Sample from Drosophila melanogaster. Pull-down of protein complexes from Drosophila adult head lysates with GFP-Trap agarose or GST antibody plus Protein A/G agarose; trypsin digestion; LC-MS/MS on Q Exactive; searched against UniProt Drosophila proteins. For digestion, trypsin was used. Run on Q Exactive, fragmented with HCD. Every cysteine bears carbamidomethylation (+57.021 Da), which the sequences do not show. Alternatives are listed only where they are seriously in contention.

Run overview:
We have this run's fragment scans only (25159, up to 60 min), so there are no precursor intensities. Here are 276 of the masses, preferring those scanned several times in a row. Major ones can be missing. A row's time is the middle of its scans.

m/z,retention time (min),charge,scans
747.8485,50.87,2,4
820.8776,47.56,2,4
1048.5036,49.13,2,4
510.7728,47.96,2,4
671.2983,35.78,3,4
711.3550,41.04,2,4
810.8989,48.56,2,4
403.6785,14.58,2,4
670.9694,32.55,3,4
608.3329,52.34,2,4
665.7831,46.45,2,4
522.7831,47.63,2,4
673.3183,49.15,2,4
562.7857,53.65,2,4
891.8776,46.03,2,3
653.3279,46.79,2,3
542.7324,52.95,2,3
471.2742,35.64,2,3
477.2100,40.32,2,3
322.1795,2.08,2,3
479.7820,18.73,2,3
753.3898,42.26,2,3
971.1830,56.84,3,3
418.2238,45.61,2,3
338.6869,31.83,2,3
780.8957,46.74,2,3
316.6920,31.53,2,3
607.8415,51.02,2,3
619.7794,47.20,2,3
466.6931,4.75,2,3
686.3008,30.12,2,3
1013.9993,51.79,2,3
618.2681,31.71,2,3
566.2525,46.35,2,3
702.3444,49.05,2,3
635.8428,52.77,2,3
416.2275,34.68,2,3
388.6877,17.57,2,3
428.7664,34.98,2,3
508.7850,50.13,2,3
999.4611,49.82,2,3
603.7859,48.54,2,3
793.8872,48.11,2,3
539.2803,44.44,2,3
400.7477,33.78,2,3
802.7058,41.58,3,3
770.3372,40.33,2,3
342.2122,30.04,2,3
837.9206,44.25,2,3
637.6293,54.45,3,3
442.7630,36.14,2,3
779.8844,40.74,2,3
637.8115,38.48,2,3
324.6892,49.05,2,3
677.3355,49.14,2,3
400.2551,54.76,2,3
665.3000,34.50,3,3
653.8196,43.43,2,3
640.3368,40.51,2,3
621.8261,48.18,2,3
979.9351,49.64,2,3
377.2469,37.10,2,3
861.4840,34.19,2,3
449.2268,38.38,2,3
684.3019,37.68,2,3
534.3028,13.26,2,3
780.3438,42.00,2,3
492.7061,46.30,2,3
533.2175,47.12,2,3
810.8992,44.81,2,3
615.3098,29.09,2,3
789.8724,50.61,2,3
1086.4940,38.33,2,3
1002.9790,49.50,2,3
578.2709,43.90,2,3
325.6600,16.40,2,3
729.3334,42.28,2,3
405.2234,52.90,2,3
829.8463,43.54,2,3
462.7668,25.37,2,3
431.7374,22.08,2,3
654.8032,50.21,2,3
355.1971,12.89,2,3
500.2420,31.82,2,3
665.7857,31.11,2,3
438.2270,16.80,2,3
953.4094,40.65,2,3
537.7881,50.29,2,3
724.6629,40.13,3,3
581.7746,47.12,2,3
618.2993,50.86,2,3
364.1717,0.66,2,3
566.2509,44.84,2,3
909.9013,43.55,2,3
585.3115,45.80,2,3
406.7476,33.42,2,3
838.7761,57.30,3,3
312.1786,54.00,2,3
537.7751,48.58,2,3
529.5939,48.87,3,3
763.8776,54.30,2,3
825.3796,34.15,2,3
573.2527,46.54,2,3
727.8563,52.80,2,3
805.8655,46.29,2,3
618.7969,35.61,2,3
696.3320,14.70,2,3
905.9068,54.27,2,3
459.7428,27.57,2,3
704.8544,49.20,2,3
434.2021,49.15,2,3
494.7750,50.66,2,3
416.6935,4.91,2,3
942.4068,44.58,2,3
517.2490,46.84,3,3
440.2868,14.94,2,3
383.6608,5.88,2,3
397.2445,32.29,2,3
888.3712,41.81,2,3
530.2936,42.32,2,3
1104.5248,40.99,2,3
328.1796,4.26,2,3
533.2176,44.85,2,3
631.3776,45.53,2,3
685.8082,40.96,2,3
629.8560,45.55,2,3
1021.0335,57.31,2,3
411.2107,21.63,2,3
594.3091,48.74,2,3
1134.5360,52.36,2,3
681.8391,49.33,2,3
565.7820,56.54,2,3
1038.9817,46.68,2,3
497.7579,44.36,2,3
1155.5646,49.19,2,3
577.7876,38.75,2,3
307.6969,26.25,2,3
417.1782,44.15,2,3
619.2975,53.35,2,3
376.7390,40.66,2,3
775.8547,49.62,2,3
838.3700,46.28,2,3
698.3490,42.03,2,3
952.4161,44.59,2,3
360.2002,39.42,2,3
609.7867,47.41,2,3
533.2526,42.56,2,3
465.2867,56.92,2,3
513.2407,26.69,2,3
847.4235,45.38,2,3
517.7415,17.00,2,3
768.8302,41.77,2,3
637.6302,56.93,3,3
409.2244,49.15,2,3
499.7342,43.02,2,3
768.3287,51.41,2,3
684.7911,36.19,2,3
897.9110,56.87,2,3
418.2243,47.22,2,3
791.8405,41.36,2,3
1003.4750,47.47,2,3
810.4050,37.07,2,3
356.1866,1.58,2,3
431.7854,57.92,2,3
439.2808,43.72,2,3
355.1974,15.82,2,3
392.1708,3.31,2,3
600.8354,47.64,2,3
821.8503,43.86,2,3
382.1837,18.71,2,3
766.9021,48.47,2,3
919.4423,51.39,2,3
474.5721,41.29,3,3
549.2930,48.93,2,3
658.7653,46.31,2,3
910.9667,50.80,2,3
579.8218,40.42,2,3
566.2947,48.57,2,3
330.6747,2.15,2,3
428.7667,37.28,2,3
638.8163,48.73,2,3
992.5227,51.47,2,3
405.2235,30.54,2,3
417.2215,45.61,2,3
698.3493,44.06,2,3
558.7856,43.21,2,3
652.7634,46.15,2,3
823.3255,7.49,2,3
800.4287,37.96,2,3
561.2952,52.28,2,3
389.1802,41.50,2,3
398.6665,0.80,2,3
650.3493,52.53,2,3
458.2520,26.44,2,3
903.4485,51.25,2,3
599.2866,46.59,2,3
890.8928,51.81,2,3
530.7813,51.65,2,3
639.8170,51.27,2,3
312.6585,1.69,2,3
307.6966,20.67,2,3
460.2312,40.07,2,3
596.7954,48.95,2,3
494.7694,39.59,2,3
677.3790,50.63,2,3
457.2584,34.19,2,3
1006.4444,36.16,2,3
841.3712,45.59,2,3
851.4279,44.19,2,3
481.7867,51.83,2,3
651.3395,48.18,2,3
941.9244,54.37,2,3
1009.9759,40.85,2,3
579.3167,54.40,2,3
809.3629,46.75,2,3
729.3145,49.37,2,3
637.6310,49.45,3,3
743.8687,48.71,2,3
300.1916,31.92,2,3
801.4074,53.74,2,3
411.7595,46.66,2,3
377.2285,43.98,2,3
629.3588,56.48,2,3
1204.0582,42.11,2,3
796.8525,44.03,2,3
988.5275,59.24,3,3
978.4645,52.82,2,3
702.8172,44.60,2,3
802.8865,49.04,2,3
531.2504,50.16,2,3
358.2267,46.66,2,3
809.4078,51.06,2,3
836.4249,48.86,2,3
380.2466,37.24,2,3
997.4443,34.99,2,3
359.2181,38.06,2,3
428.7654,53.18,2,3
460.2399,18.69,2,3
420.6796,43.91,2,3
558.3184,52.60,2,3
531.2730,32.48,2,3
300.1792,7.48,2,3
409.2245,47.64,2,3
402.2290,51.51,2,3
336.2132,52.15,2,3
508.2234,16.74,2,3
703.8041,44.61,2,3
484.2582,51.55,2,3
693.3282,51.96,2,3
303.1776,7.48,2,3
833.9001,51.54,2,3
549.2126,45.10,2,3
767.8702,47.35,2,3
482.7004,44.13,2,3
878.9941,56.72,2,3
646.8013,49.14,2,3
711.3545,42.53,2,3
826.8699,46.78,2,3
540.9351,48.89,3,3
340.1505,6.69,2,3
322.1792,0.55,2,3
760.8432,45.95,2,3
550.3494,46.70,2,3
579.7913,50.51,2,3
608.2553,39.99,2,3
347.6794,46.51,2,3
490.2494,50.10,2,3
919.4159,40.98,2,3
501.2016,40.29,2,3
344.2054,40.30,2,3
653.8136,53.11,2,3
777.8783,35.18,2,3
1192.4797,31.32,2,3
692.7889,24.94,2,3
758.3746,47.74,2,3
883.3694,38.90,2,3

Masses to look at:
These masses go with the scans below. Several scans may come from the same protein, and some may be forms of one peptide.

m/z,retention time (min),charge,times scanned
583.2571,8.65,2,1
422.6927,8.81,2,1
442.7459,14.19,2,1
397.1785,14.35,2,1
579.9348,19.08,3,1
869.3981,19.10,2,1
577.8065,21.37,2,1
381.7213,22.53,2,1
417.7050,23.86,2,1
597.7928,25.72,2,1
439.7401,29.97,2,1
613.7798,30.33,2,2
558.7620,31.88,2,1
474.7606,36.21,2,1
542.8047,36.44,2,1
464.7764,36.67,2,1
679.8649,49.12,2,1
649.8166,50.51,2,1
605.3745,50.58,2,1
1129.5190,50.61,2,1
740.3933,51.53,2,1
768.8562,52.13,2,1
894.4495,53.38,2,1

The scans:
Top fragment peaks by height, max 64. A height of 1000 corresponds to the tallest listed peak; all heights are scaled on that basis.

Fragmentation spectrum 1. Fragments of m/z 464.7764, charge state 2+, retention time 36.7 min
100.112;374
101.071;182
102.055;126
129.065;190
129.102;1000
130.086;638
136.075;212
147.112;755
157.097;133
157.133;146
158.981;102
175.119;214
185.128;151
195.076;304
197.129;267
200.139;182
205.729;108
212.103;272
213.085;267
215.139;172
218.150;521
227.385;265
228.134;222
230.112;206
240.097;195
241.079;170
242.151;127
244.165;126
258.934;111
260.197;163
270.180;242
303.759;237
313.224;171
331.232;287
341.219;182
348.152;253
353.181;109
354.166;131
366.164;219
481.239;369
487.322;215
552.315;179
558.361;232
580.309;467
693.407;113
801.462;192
Matched peaks: y1 (147.112), y2 (218.150), y3 (331.232), y5 (487.322), y5^2 (244.165), y6 (558.361), y1-H2O (129.102), y1-NH3 (130.086), y2-H2O (200.139), y3-H2O (313.224), b2-H2O (240.097), b2-NH3 (241.079), b3-H2O (353.181), b3-NH3 (354.166), b5-H2O (481.239), b6-H2O (580.309), a1 (101.071), a2 (230.112), internal AG (129.065), internal GV (157.097), internal LA-CO (157.133), internal LA (185.128), internal AGV (228.134), internal LAG (242.151), internal GVL (270.180), internal LAGV (341.219), immonium E (102.055)
Possible sequences: {"QELAGVLAK": "90%"}

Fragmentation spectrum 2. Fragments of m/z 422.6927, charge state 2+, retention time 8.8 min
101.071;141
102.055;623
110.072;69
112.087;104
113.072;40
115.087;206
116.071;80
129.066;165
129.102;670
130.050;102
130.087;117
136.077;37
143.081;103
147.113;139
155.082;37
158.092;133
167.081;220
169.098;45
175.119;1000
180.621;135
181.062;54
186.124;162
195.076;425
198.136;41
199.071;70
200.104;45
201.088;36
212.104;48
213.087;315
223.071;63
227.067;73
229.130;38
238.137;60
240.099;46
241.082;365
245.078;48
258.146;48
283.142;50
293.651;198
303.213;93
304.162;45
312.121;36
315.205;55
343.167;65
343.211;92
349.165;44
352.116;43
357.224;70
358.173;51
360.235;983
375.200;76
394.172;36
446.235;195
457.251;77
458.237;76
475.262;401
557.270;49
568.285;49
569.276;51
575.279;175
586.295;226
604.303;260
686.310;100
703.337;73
Matched peaks: y1 (175.119), y2 (303.213), y3 (360.235), y4 (475.262), y4^2 (238.137), y5 (604.303), b2 (241.082), y1-NH3 (158.092), y3-NH3 (343.211), y4-H2O (457.251), y4-NH3 (458.237), y4-H2O^2 (229.130), y5-H2O (586.295), y5-H2O^2 (293.651), y6-H2O^2 (358.173), b2-H2O (223.071), b3-H2O (352.116), a2 (213.087), internal GK (186.124), internal ED-H2O (227.067), internal ED (245.078), immonium Q (101.071), immonium E (102.055), immonium R-NH3 (112.087)
Possible sequences: {"(-17.03)-QEEDGKR": "99%"}

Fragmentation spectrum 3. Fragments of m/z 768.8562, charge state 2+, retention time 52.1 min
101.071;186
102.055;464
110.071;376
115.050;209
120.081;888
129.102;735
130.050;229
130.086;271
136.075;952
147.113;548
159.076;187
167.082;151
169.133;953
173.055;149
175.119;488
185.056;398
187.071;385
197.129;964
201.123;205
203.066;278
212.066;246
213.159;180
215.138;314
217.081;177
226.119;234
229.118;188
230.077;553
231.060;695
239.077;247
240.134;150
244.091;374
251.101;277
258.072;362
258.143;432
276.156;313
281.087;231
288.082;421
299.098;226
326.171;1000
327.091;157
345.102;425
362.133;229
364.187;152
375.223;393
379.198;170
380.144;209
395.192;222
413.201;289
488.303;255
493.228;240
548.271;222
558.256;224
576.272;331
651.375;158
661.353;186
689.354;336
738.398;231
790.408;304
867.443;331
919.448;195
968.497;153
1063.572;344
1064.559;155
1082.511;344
Matched peaks: y1 (147.113), y2 (276.156), y3 (375.223), y4 (488.303), y5 (651.375), y6 (738.398), y7 (867.443), y9 (1063.572), b2 (231.060), b3 (288.082), b4 (345.102), y1-H2O (129.102), y1-NH3 (130.086), y2-H2O (258.143), b4-H2O (327.091), a2 (203.066), internal DGG (230.077), internal GGE (244.091), internal EPV (326.171), internal ESY-H2O (362.133), internal SYL (364.187), internal ESY (380.144), internal PVES (413.201), internal ESYL (493.228), immonium E (102.055), immonium Y (136.075)
Possible sequences: {"DDGGEPVESYLVEK": "99%"}

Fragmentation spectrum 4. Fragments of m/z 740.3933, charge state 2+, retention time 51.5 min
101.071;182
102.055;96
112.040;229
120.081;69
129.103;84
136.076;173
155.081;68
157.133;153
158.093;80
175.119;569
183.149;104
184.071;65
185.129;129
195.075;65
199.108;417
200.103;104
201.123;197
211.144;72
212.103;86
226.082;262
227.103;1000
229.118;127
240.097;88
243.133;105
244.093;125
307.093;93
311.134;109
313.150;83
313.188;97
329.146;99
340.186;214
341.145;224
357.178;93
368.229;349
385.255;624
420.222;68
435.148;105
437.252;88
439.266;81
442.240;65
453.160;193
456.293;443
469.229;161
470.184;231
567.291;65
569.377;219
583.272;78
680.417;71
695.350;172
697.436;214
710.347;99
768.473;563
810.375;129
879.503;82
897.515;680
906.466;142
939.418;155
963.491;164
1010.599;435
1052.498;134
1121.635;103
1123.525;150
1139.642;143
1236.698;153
Matched peaks: y1 (175.119), y3 (385.255), y4 (456.293), y5 (569.377), y6 (697.436), y7 (768.473), y8 (897.515), y9 (1010.599), y10 (1139.642), y11 (1236.698), b2 (244.093), b3 (341.145), b4 (470.184), b5 (583.272), y1-NH3 (158.093), y3-NH3 (368.229), y4-NH3 (439.266), y8-H2O (879.503), y10-H2O (1121.635), b2-H2O (226.082), b4-NH3 (453.160), a1 (102.055), a3 (313.150), internal LA-CO (157.133), internal PL-CO (183.149), internal LA (185.129), internal PE-CO (199.108), internal AQ (200.103), internal PL (211.144), internal NP (212.103), internal PE (227.103), internal EI (243.133), internal EAQ-H2O (311.134), internal AQL (313.188), internal EAQ (329.146), internal PEI (340.186), internal PEIE (469.229), immonium Q (101.071)
Possible sequences: {"(+42.01)-SNPEIEAQLAPLR": "99%"}
Further peaks fit a co-eluting peptide: VEQALEDQFTSGR (2+), giving b2 (229.118), b3 (357.178), y4 (420.222), y5 (567.291), y6 (695.350), y7 (810.375), y8 (939.418), y9 (1052.498)

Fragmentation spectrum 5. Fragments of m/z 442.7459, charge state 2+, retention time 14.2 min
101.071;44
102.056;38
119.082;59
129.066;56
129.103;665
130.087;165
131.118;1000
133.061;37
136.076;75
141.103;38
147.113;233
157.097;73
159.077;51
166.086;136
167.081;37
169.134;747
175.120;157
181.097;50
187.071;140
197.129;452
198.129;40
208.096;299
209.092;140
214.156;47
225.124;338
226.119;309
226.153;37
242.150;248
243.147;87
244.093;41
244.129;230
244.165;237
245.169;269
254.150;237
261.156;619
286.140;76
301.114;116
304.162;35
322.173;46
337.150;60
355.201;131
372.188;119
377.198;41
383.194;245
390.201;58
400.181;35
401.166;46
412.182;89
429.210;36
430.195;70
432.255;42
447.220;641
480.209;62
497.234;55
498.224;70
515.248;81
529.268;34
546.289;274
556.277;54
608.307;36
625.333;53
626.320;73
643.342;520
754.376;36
Matched peaks: y1 (147.113), y2 (261.156), y3 (390.201), y4 (447.220), y5 (546.289), y6 (643.342), y6^2 (322.173), b2 (242.150), y1-H2O (129.103), y1-NH3 (130.087), y2-H2O (243.147), y2-NH3 (244.129), y3-H2O (372.188), y4-H2O (429.210), y4-NH3 (430.195), y5-NH3 (529.268), y6-H2O (625.333), y6-NH3 (626.320), y7-NH3 (754.376), y7-H2O^2 (377.198), b2-NH3 (225.124), a2 (214.156), internal PVG (254.150), internal VGE (286.140), internal GEN (301.114), internal PVGE (383.194), internal VGEN (400.181), internal PVGEN (497.234), immonium Q (101.071), immonium E (102.056)
Possible sequences: {"IQPVGENK": "99%"}

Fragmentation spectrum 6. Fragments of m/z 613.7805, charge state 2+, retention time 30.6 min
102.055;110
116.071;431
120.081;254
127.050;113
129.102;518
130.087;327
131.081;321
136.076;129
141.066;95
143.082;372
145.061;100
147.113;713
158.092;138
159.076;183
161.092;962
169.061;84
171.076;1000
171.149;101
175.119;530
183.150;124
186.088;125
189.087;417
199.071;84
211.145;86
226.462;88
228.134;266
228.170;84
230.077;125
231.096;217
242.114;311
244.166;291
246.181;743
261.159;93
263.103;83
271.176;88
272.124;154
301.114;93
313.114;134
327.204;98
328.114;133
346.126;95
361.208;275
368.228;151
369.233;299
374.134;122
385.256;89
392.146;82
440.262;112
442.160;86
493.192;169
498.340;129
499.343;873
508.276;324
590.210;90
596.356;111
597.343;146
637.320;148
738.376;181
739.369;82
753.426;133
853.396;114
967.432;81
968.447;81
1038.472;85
Matched peaks: y1 (147.113), y2 (246.181), y3 (361.208), y4 (508.276), y5 (637.320), y7 (853.396), y8 (967.432), y9 (1038.472), b2 (189.087), y1-H2O (129.102), y1-NH3 (130.087), y2-H2O (228.170), b2-H2O (171.076), b3-H2O (242.114), a2 (161.092), internal SA-CO (131.081), internal SA-H2O (141.066), internal AN-CO (158.092), internal SA (159.076), internal AN (186.088), internal ND (230.077), internal TE (231.096), internal FD (263.103), internal AND (301.114), internal DTE-H2O (328.114), internal DTE (346.126), internal EFD-H2O (374.134), internal EFD (392.146), internal DTEF (493.192), immonium E (102.055), immonium F (120.081)
Possible sequences: {"TSANDTEFDVK": "99%"}

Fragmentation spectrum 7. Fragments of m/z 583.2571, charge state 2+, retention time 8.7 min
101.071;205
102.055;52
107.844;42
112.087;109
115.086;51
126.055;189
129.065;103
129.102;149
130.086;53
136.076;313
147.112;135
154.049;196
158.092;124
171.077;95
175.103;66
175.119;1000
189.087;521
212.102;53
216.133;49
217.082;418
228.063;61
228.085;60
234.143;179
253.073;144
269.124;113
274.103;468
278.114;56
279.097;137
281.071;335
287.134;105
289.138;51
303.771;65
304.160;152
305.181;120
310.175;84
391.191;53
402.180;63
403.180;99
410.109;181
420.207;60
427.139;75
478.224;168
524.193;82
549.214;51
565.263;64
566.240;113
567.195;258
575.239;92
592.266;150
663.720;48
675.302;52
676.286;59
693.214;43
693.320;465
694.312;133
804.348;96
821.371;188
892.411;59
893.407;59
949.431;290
Matched peaks: y1 (175.119), y2 (304.160), y3 (391.191), y4 (478.224), y5 (592.266), y6 (693.320), y7 (821.371), y8 (892.411), y9 (949.431), b2 (217.082), b3 (274.103), y1-NH3 (158.092), y2-NH3 (287.134), y5-NH3 (575.239), y6-H2O (675.302), y6-NH3 (676.286), y7-NH3 (804.348), y7-H2O^2 (402.180), a2 (189.087), internal GA (129.065), immonium Q (101.071), immonium E (102.055), immonium R-NH3 (112.087), y8 13C (893.407)
Possible sequences: {"SEGAQTNSSER": "99%"}

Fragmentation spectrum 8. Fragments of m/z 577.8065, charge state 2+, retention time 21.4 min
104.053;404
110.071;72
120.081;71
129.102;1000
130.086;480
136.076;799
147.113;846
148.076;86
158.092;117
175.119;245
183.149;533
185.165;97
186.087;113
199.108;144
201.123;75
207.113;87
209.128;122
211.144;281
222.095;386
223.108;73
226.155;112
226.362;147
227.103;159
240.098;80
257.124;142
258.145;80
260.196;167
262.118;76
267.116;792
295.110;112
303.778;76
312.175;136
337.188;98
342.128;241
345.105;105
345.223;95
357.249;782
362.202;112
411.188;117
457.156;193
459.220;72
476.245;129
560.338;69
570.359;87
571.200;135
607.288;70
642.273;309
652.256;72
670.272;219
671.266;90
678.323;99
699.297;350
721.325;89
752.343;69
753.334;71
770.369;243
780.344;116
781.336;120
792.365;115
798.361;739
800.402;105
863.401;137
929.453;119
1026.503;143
Matched peaks: y1 (147.113), y2 (260.196), y3 (357.249), y6 (570.359), y9 (929.453), y10 (1026.503), b2 (226.155), b6 (642.273), b7 (699.297), b8 (798.361), y1-H2O (129.102), y1-NH3 (130.086), b2-NH3 (209.128), b3-H2O (337.188), b8-H2O (780.344), b8-NH3 (781.336), a8 (770.369), internal PED (342.128), internal DDGG (345.105), internal PEDD (457.156), internal PEDDGG (571.200)
Possible sequences: {"KPEDDGGVPIK": "99%"}

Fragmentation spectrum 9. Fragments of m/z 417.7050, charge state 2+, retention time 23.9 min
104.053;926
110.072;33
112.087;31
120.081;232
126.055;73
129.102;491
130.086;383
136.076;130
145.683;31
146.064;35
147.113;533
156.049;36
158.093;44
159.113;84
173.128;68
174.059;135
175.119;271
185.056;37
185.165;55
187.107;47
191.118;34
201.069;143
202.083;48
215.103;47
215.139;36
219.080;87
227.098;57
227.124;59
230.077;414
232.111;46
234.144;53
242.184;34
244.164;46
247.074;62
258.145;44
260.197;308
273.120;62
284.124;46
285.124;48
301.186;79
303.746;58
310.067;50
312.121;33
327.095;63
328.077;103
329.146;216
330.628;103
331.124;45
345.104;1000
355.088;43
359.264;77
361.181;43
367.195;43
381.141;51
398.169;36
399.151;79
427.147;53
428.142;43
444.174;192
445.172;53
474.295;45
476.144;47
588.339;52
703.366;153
Matched peaks: y1 (147.113), y2 (260.197), y3 (359.264), y4 (474.295), y5 (588.339), y6 (703.366), b2 (247.074), b4 (476.144), y1-H2O (129.102), y1-NH3 (130.086), y2-H2O (242.184), a2 (219.080), internal NDV (329.146), internal DND (345.104), internal DNDV (444.174), immonium M (104.053)
Possible sequences: {"MDNDVIK": "99%"}

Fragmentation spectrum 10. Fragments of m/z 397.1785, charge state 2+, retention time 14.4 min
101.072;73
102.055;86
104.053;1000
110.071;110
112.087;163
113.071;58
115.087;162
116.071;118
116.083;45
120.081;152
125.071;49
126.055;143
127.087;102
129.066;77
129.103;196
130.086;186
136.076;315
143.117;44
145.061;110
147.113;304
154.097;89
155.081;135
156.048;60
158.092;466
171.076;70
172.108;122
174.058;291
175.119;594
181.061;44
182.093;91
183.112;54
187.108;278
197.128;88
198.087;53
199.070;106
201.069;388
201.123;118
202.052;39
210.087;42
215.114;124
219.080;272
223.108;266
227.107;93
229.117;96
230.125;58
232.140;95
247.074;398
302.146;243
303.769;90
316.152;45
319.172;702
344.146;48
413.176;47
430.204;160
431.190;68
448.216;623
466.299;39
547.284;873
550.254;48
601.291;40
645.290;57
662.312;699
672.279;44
Matched peaks: y1 (175.119), y2 (232.140), y3 (319.172), y4 (448.216), y5 (547.284), y6 (662.312), b2 (247.074), y1-NH3 (158.092), y2-NH3 (215.114), y3-NH3 (302.146), y4-H2O (430.204), y4-NH3 (431.190), y6-NH3 (645.290), a2 (219.080), internal SG (145.061), internal VE-CO (201.123), internal VE (229.117), internal VES (316.152), internal DVE (344.146), immonium E (102.055), immonium M (104.053), immonium R-NH3 (112.087)
Possible sequences: {"MDVESGR": "99%"}

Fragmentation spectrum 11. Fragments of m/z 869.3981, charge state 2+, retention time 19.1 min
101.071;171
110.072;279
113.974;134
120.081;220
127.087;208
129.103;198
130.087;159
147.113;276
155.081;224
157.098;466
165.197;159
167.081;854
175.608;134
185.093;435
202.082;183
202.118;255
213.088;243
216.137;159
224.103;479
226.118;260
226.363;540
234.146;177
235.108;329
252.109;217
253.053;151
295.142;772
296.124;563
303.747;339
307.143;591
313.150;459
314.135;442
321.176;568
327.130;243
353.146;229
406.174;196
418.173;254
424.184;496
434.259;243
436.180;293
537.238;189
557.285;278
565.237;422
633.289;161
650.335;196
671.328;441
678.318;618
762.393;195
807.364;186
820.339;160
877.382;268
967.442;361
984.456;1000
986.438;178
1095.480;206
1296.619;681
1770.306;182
Matched peaks: y1 (147.113), y2 (307.143), y4 (557.285), y5 (671.328), y8 (984.456), b3 (226.118), b4 (313.150), y1-H2O (129.103), y1-NH3 (130.087), y9-NH3 (1095.480), b4-H2O (295.142), b5-H2O (424.184), a2 (101.071), internal PSE-H2O (296.124), internal PSE (314.135), internal PTDNH (565.237), internal PTDNHL (678.318), immonium H (110.072)
Possible sequences: {"AGPSEPSQPTDNHLCK": "99%"}

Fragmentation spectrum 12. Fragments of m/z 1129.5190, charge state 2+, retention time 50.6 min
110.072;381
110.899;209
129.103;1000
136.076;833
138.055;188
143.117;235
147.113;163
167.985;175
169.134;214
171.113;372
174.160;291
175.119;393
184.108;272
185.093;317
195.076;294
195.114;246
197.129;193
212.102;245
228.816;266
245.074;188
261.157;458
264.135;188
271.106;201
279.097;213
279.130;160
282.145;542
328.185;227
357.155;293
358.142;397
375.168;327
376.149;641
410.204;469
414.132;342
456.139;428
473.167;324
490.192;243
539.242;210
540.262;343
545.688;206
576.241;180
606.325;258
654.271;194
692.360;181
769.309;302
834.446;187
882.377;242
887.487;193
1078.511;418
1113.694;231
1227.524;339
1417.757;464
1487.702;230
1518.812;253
Matched peaks: y1 (147.113), y2 (261.157), y4 (539.242), y5 (654.271), y6 (769.309), y7 (882.377), y9 (1078.511), y13 (1487.702), b2 (212.102), b3 (375.168), b4 (490.192), y1-H2O (129.103), b2-NH3 (195.076), b3-H2O (357.155), b3-NH3 (358.142), b4-NH3 (473.167), a2 (184.108), internal PPS-H2O (264.135), internal PPS (282.145), internal VID (328.185), internal PYD (376.149), internal PPSQ (410.204), internal PPSQPV (606.325), immonium Y (136.076)
Possible sequences: {"NPYDPPSPPSQPVIDDYDNK": "99%"}

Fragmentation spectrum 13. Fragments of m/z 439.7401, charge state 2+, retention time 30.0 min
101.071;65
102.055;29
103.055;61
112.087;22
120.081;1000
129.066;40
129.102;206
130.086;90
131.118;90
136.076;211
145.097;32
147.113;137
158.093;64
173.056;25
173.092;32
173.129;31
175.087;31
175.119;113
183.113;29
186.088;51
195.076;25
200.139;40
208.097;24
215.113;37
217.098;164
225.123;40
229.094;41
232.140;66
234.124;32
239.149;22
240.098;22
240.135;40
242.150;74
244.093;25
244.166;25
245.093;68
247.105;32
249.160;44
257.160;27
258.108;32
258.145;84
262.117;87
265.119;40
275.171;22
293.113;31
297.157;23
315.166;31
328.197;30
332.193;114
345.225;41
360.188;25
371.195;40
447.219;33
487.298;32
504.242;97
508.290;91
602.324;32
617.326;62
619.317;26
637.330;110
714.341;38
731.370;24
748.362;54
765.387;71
Matched peaks: y1 (175.119), y2 (232.140), y3 (345.225), y4 (508.290), y5 (637.330), y6 (765.387), b2 (242.150), b3 (371.195), y1-NH3 (158.093), y2-NH3 (215.113), y3-NH3 (328.197), y5-H2O (619.317), y6-NH3 (748.362), b2-NH3 (225.123), immonium Q (101.071), immonium E (102.055), immonium R-NH3 (112.087), immonium Y (136.076)
Possible sequences: {"IQEYLGR": "99%"}

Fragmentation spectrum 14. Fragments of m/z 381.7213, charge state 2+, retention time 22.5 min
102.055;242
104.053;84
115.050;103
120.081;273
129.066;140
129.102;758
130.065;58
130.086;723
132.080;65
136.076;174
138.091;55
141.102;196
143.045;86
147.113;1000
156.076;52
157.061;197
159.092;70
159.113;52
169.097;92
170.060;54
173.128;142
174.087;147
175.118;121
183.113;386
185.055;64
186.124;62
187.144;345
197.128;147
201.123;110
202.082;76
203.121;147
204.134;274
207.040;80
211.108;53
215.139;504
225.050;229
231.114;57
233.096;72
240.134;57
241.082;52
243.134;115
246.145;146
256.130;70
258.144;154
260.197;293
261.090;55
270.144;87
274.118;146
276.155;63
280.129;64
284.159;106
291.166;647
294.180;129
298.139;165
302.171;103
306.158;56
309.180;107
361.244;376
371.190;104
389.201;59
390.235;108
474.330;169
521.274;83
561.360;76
Matched peaks: y1 (147.113), y2 (260.197), y3 (361.244), y4 (474.330), y5 (561.360), b2 (202.082), y1-H2O (129.102), y1-NH3 (130.086), b2-NH3 (185.055), a2 (174.087), internal SIT-H2O (284.159), internal SIT (302.171), internal SSIT (389.201)
Possible sequences: {"NSSITIK": "98%"}

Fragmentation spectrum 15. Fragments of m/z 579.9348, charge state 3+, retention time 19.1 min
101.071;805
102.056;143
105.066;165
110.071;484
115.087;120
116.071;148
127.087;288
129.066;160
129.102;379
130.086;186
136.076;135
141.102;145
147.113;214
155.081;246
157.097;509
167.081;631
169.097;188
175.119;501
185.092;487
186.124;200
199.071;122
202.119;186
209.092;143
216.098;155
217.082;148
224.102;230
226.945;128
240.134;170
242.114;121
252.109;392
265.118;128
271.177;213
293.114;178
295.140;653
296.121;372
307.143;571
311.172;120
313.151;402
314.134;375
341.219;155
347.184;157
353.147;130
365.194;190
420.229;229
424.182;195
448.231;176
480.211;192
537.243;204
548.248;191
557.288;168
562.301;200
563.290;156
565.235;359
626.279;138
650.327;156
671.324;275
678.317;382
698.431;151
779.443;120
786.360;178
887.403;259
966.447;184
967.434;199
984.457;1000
Same neutral mass as scan 11, in a different charge state and at about the same time. Recurring here: that scan's b4, y1, y2, y4, y5 and y8.
Matched peaks: y1 (147.113), y2 (307.143), y3 (420.229), y4 (557.288), y5 (671.324), y6 (786.360), y7 (887.403), y8 (984.457), b2 (129.066), b4 (313.151), b7 (626.279), y1-H2O (129.102), y1-NH3 (130.086), y8-H2O (966.447), y8-NH3 (967.434), y9-NH3^2 (548.248), b4-H2O (295.140), b5-H2O (424.182), a2 (101.071), internal GPS-H2O (224.102), internal GPS (242.114), internal PSE (314.134), internal NHL (365.194), internal PTDNH (565.235), internal PTDNHL (678.317), immonium E (102.056), immonium H (110.071)
Possible sequences: {"AGPSEPSQPTDNHLCK": "99%"}
Further peaks fit a co-eluting peptide: AAPAAAAAPAGPPK (2+), giving b3 (240.134), b4 (311.172), y3 (341.219), y9 (779.443)

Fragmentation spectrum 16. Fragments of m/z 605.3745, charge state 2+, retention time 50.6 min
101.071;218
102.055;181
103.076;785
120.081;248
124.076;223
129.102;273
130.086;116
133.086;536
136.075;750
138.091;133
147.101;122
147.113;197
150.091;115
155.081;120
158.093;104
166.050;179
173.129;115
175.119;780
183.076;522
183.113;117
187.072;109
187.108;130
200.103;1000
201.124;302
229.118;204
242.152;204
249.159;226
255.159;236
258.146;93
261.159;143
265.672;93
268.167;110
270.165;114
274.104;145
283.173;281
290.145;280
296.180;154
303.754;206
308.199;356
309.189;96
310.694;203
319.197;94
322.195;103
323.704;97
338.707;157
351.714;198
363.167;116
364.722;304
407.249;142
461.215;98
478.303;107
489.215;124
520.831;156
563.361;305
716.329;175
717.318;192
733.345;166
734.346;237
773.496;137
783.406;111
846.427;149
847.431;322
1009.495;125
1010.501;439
Matched peaks: none
Possible sequences: unassigned

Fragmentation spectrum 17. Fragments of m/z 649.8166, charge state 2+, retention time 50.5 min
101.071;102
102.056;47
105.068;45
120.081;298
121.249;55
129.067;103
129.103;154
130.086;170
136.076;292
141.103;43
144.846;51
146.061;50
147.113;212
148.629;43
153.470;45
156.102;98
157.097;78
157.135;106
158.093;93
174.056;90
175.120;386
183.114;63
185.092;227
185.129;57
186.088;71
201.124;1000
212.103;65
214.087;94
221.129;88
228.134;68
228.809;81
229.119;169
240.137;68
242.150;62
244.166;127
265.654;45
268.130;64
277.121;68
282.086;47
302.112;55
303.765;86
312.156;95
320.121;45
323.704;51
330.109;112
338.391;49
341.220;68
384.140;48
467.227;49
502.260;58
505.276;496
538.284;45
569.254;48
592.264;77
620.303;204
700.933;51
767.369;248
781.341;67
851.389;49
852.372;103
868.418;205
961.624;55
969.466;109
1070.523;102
Matched peaks: y1 (175.120), y5 (505.276), y6 (620.303), y7 (767.369), y8 (868.418), y9 (969.466), y10 (1070.523), b2 (229.119), b8 (851.389), y1-NH3 (158.093), b3-H2O (312.156), a2 (201.124), immonium F (120.081)
Possible sequences: {"DITTTFDGTTAR": "99%"}

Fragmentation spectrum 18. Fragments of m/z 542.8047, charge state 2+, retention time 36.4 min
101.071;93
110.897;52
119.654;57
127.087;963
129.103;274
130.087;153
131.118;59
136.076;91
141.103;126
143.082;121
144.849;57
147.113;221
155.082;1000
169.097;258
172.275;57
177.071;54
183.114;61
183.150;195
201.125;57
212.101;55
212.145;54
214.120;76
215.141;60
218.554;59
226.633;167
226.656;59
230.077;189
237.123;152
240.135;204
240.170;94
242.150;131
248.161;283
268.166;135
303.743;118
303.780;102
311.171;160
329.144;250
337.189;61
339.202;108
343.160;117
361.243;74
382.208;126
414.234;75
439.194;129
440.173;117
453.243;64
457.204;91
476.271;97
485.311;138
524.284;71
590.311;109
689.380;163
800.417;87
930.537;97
Matched peaks: y1 (147.113), y2 (248.161), y3 (361.243), y4 (476.271), y5 (590.311), y6 (689.380), y8 (930.537), b2 (155.082), b3 (268.166), y1-H2O (129.103), y1-NH3 (130.087), y7-NH3 (800.417), a2 (127.087), a3 (240.170), internal VN (214.120), internal IT (215.141), internal ND (230.077), internal LQ (242.150), internal VND (329.144), internal PLQ (339.202), internal NDI (343.160), internal QVND (457.204), immonium Q (101.071)
Possible sequences: {"GPLQVNDITK": "99%"}

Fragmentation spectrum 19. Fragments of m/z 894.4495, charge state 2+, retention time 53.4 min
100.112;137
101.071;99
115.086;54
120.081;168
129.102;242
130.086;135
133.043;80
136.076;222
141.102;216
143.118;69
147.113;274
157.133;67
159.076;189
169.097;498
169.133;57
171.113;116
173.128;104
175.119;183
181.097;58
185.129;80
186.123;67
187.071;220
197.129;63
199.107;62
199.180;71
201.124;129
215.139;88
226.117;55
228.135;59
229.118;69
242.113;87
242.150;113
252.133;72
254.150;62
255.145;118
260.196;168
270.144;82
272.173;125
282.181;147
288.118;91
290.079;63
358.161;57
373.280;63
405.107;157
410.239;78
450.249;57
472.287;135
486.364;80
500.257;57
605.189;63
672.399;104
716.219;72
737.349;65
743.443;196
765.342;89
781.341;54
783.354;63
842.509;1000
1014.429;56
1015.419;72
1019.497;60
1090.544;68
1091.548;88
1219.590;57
Matched peaks: y1 (147.113), y2 (260.196), y3 (373.280), y4 (486.364), y8 (1019.497), y9 (1090.544), b2 (187.071), b3 (288.118), y1-H2O (129.102), y1-NH3 (130.086), a2 (159.076), immonium Q (101.071), immonium C(cam) (133.043), y9 13C (1091.548)
Possible sequences: {"DATPALQAECEDIIIK picked at isotope +1": "95%"}

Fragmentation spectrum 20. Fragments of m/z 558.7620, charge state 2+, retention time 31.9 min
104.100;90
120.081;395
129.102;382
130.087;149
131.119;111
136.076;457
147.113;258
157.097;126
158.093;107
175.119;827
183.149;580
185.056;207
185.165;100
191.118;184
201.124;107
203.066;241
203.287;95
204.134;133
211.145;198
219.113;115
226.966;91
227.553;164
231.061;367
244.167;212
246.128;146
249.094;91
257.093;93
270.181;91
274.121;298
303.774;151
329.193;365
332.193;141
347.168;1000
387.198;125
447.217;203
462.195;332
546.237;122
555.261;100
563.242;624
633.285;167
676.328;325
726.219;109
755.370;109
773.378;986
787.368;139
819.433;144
Matched peaks: y1 (175.119), y3 (347.168), y4 (462.195), y5 (563.242), y6 (676.328), y7 (773.378), b2 (231.061), y1-NH3 (158.093), y7-H2O (755.370), a2 (203.066), internal IP-CO (183.149), internal IP (211.145)
Possible sequences: {"DDIPLTN(+0.98)GDR": "99%"}

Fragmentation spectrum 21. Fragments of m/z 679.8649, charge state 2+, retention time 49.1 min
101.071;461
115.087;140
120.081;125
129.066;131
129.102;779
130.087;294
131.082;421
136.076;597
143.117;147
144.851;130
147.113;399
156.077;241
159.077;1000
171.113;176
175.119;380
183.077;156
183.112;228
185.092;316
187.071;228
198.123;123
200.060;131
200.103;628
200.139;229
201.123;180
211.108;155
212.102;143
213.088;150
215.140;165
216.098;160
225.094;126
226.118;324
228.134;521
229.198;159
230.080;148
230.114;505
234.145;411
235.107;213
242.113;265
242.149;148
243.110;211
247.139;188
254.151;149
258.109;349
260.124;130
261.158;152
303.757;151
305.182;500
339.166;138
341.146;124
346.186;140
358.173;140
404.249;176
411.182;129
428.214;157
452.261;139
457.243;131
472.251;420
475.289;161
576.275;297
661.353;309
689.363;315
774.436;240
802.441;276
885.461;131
Matched peaks: y1 (147.113), y2 (234.145), y3 (305.182), y4 (404.249), y5 (475.289), y7 (661.353), y8 (774.436), b2 (159.077), b3 (230.114), b4 (358.173), b5 (457.243), y1-H2O (129.102), y1-NH3 (130.087), y9-NH3 (885.461), b3-H2O (212.102), b4-NH3 (341.146), a2 (131.082), internal AVA (242.149), internal GEA (258.109), internal QIGE (428.214), immonium Q (101.071)
Possible sequences: {"SAAQVQIGEAVASK": "99%"}

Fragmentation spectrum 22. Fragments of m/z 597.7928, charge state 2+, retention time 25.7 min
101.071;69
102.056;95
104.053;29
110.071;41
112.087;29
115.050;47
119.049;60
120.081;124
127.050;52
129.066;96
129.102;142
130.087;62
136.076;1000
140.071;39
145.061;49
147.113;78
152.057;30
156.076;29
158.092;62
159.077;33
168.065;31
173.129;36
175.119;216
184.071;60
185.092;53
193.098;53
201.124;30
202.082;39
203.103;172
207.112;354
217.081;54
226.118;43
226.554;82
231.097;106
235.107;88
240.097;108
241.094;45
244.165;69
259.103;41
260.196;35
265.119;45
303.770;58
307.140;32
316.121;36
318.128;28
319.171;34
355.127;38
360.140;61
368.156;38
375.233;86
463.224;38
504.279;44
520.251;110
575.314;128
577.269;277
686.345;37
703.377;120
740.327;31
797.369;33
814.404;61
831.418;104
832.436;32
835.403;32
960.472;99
Matched peaks: y1 (175.119), y3 (375.233), y4 (504.279), y5 (575.314), y6 (703.377), y7 (831.418), y8 (960.472), b2 (235.107), y1-NH3 (158.092), y6-NH3 (686.345), y7-NH3 (814.404), a2 (207.112), internal SL-CO (173.129), internal SL (201.124), internal ES (217.081), immonium Q (101.071), immonium E (102.056), immonium R-NH3 (112.087), immonium Y (136.076)
Possible sequences: {"AYEQQAESLR": "99%"}

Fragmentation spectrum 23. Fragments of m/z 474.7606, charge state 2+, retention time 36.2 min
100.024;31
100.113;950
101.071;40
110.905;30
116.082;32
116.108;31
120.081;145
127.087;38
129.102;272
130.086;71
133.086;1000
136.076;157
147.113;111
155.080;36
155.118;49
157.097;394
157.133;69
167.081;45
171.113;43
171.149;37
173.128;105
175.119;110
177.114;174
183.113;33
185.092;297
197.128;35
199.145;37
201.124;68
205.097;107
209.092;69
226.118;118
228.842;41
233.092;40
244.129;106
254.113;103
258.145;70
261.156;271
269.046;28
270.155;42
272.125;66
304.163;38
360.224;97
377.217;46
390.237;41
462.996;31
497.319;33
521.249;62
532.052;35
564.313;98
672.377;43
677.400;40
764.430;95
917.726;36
Matched peaks: y1 (147.113), y2 (261.156), y3 (360.224), y5 (564.313), y6 (677.400), y7 (764.430), b2 (185.092), b3 (272.125), y1-H2O (129.102), y1-NH3 (130.086), b2-H2O (167.081), b3-H2O (254.113), a2 (157.097), a3 (244.129), internal SIG (258.145), immonium F (120.081)
Possible sequences: {"SPSIGFVNK": "99%"}

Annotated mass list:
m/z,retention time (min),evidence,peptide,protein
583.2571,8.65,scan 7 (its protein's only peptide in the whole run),SEGAQTNSSER,Kr-h2 (rests on one peptide)
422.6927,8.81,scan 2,(-17.03)-QEEDGKR,"Bent, isoform F (D1YSG0)"
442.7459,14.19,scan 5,IQPVGENK,"Bent, isoform F (D1YSG0)"
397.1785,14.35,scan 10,MDVESGR,"Bent, isoform F (D1YSG0)"
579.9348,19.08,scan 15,AGPSEPSQPTDNHLCK,"Bent, isoform F (D1YSG0)"
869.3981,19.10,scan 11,AGPSEPSQPTDNHLCK,"Bent, isoform F (D1YSG0)"
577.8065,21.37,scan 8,KPEDDGGVPIK,"Bent, isoform F (D1YSG0)"
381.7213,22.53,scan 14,NSSITIK,"Bent, isoform F (D1YSG0)"
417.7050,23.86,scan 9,MDNDVIK,UbcE2H
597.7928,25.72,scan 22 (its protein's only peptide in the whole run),AYEQQAESLR,Vps60 (rests on one peptide)
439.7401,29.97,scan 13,IQEYLGR,SKI3
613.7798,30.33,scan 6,TSANDTEFDVK,"Bent, isoform F (D1YSG0)"
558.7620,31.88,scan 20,DDIPLTN(+0.98)GDR,"Bent, isoform F (D1YSG0)"
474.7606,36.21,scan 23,SPSIGFVNK,UbcE2H
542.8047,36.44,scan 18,GPLQVNDITK,"Bent, isoform F (D1YSG0)"
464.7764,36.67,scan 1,QELAGVLAK,GlyRS
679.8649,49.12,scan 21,SAAQVQIGEAVASK,GlyRS
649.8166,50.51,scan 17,DITTTFDGTTAR,"Bent, isoform F (D1YSG0)"
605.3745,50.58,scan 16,unassigned,-
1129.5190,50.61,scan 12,NPYDPPSPPSQPVIDDYDNK,"Bent, isoform F (D1YSG0)"
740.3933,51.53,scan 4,(+42.01)-SNPEIEAQLAPLR,GlyRS
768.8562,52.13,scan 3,DDGGEPVESYLVEK,"Bent, isoform F (D1YSG0)"
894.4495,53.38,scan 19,DATPALQAECEDIIIK picked at isotope +1,GlyRS

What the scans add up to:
- Scans 1, 4, 19 and 21: 4 peptides of Glycine--tRNA ligase (GlyRS, Q9VUK8). These scans cover residues 88-100, 262-277, 284-292 and 418-431 of its 765 residues.
- Scans 2, 3, 5, 6, 8, 10, 11, 12, 14, 15, 17, 18 and 20: 12 peptides of Bent, isoform F (bt, D1YSG0). These scans cover residues 59-66, 129-135, 792-803, 2360-2366, 2496-2515, 2581-2596, 2640-2649, 2720-2730, 3052-3062, 3599-3608, 4225-4231 and 4510-4523 of its 8933 residues.
- Scans 9 and 23: 2 peptides of Ubiquitin-conjugating enzyme E2 H (UbcE2H, Q7JW03). These scans cover residues 11-17 and 65-73 of its 183 residues.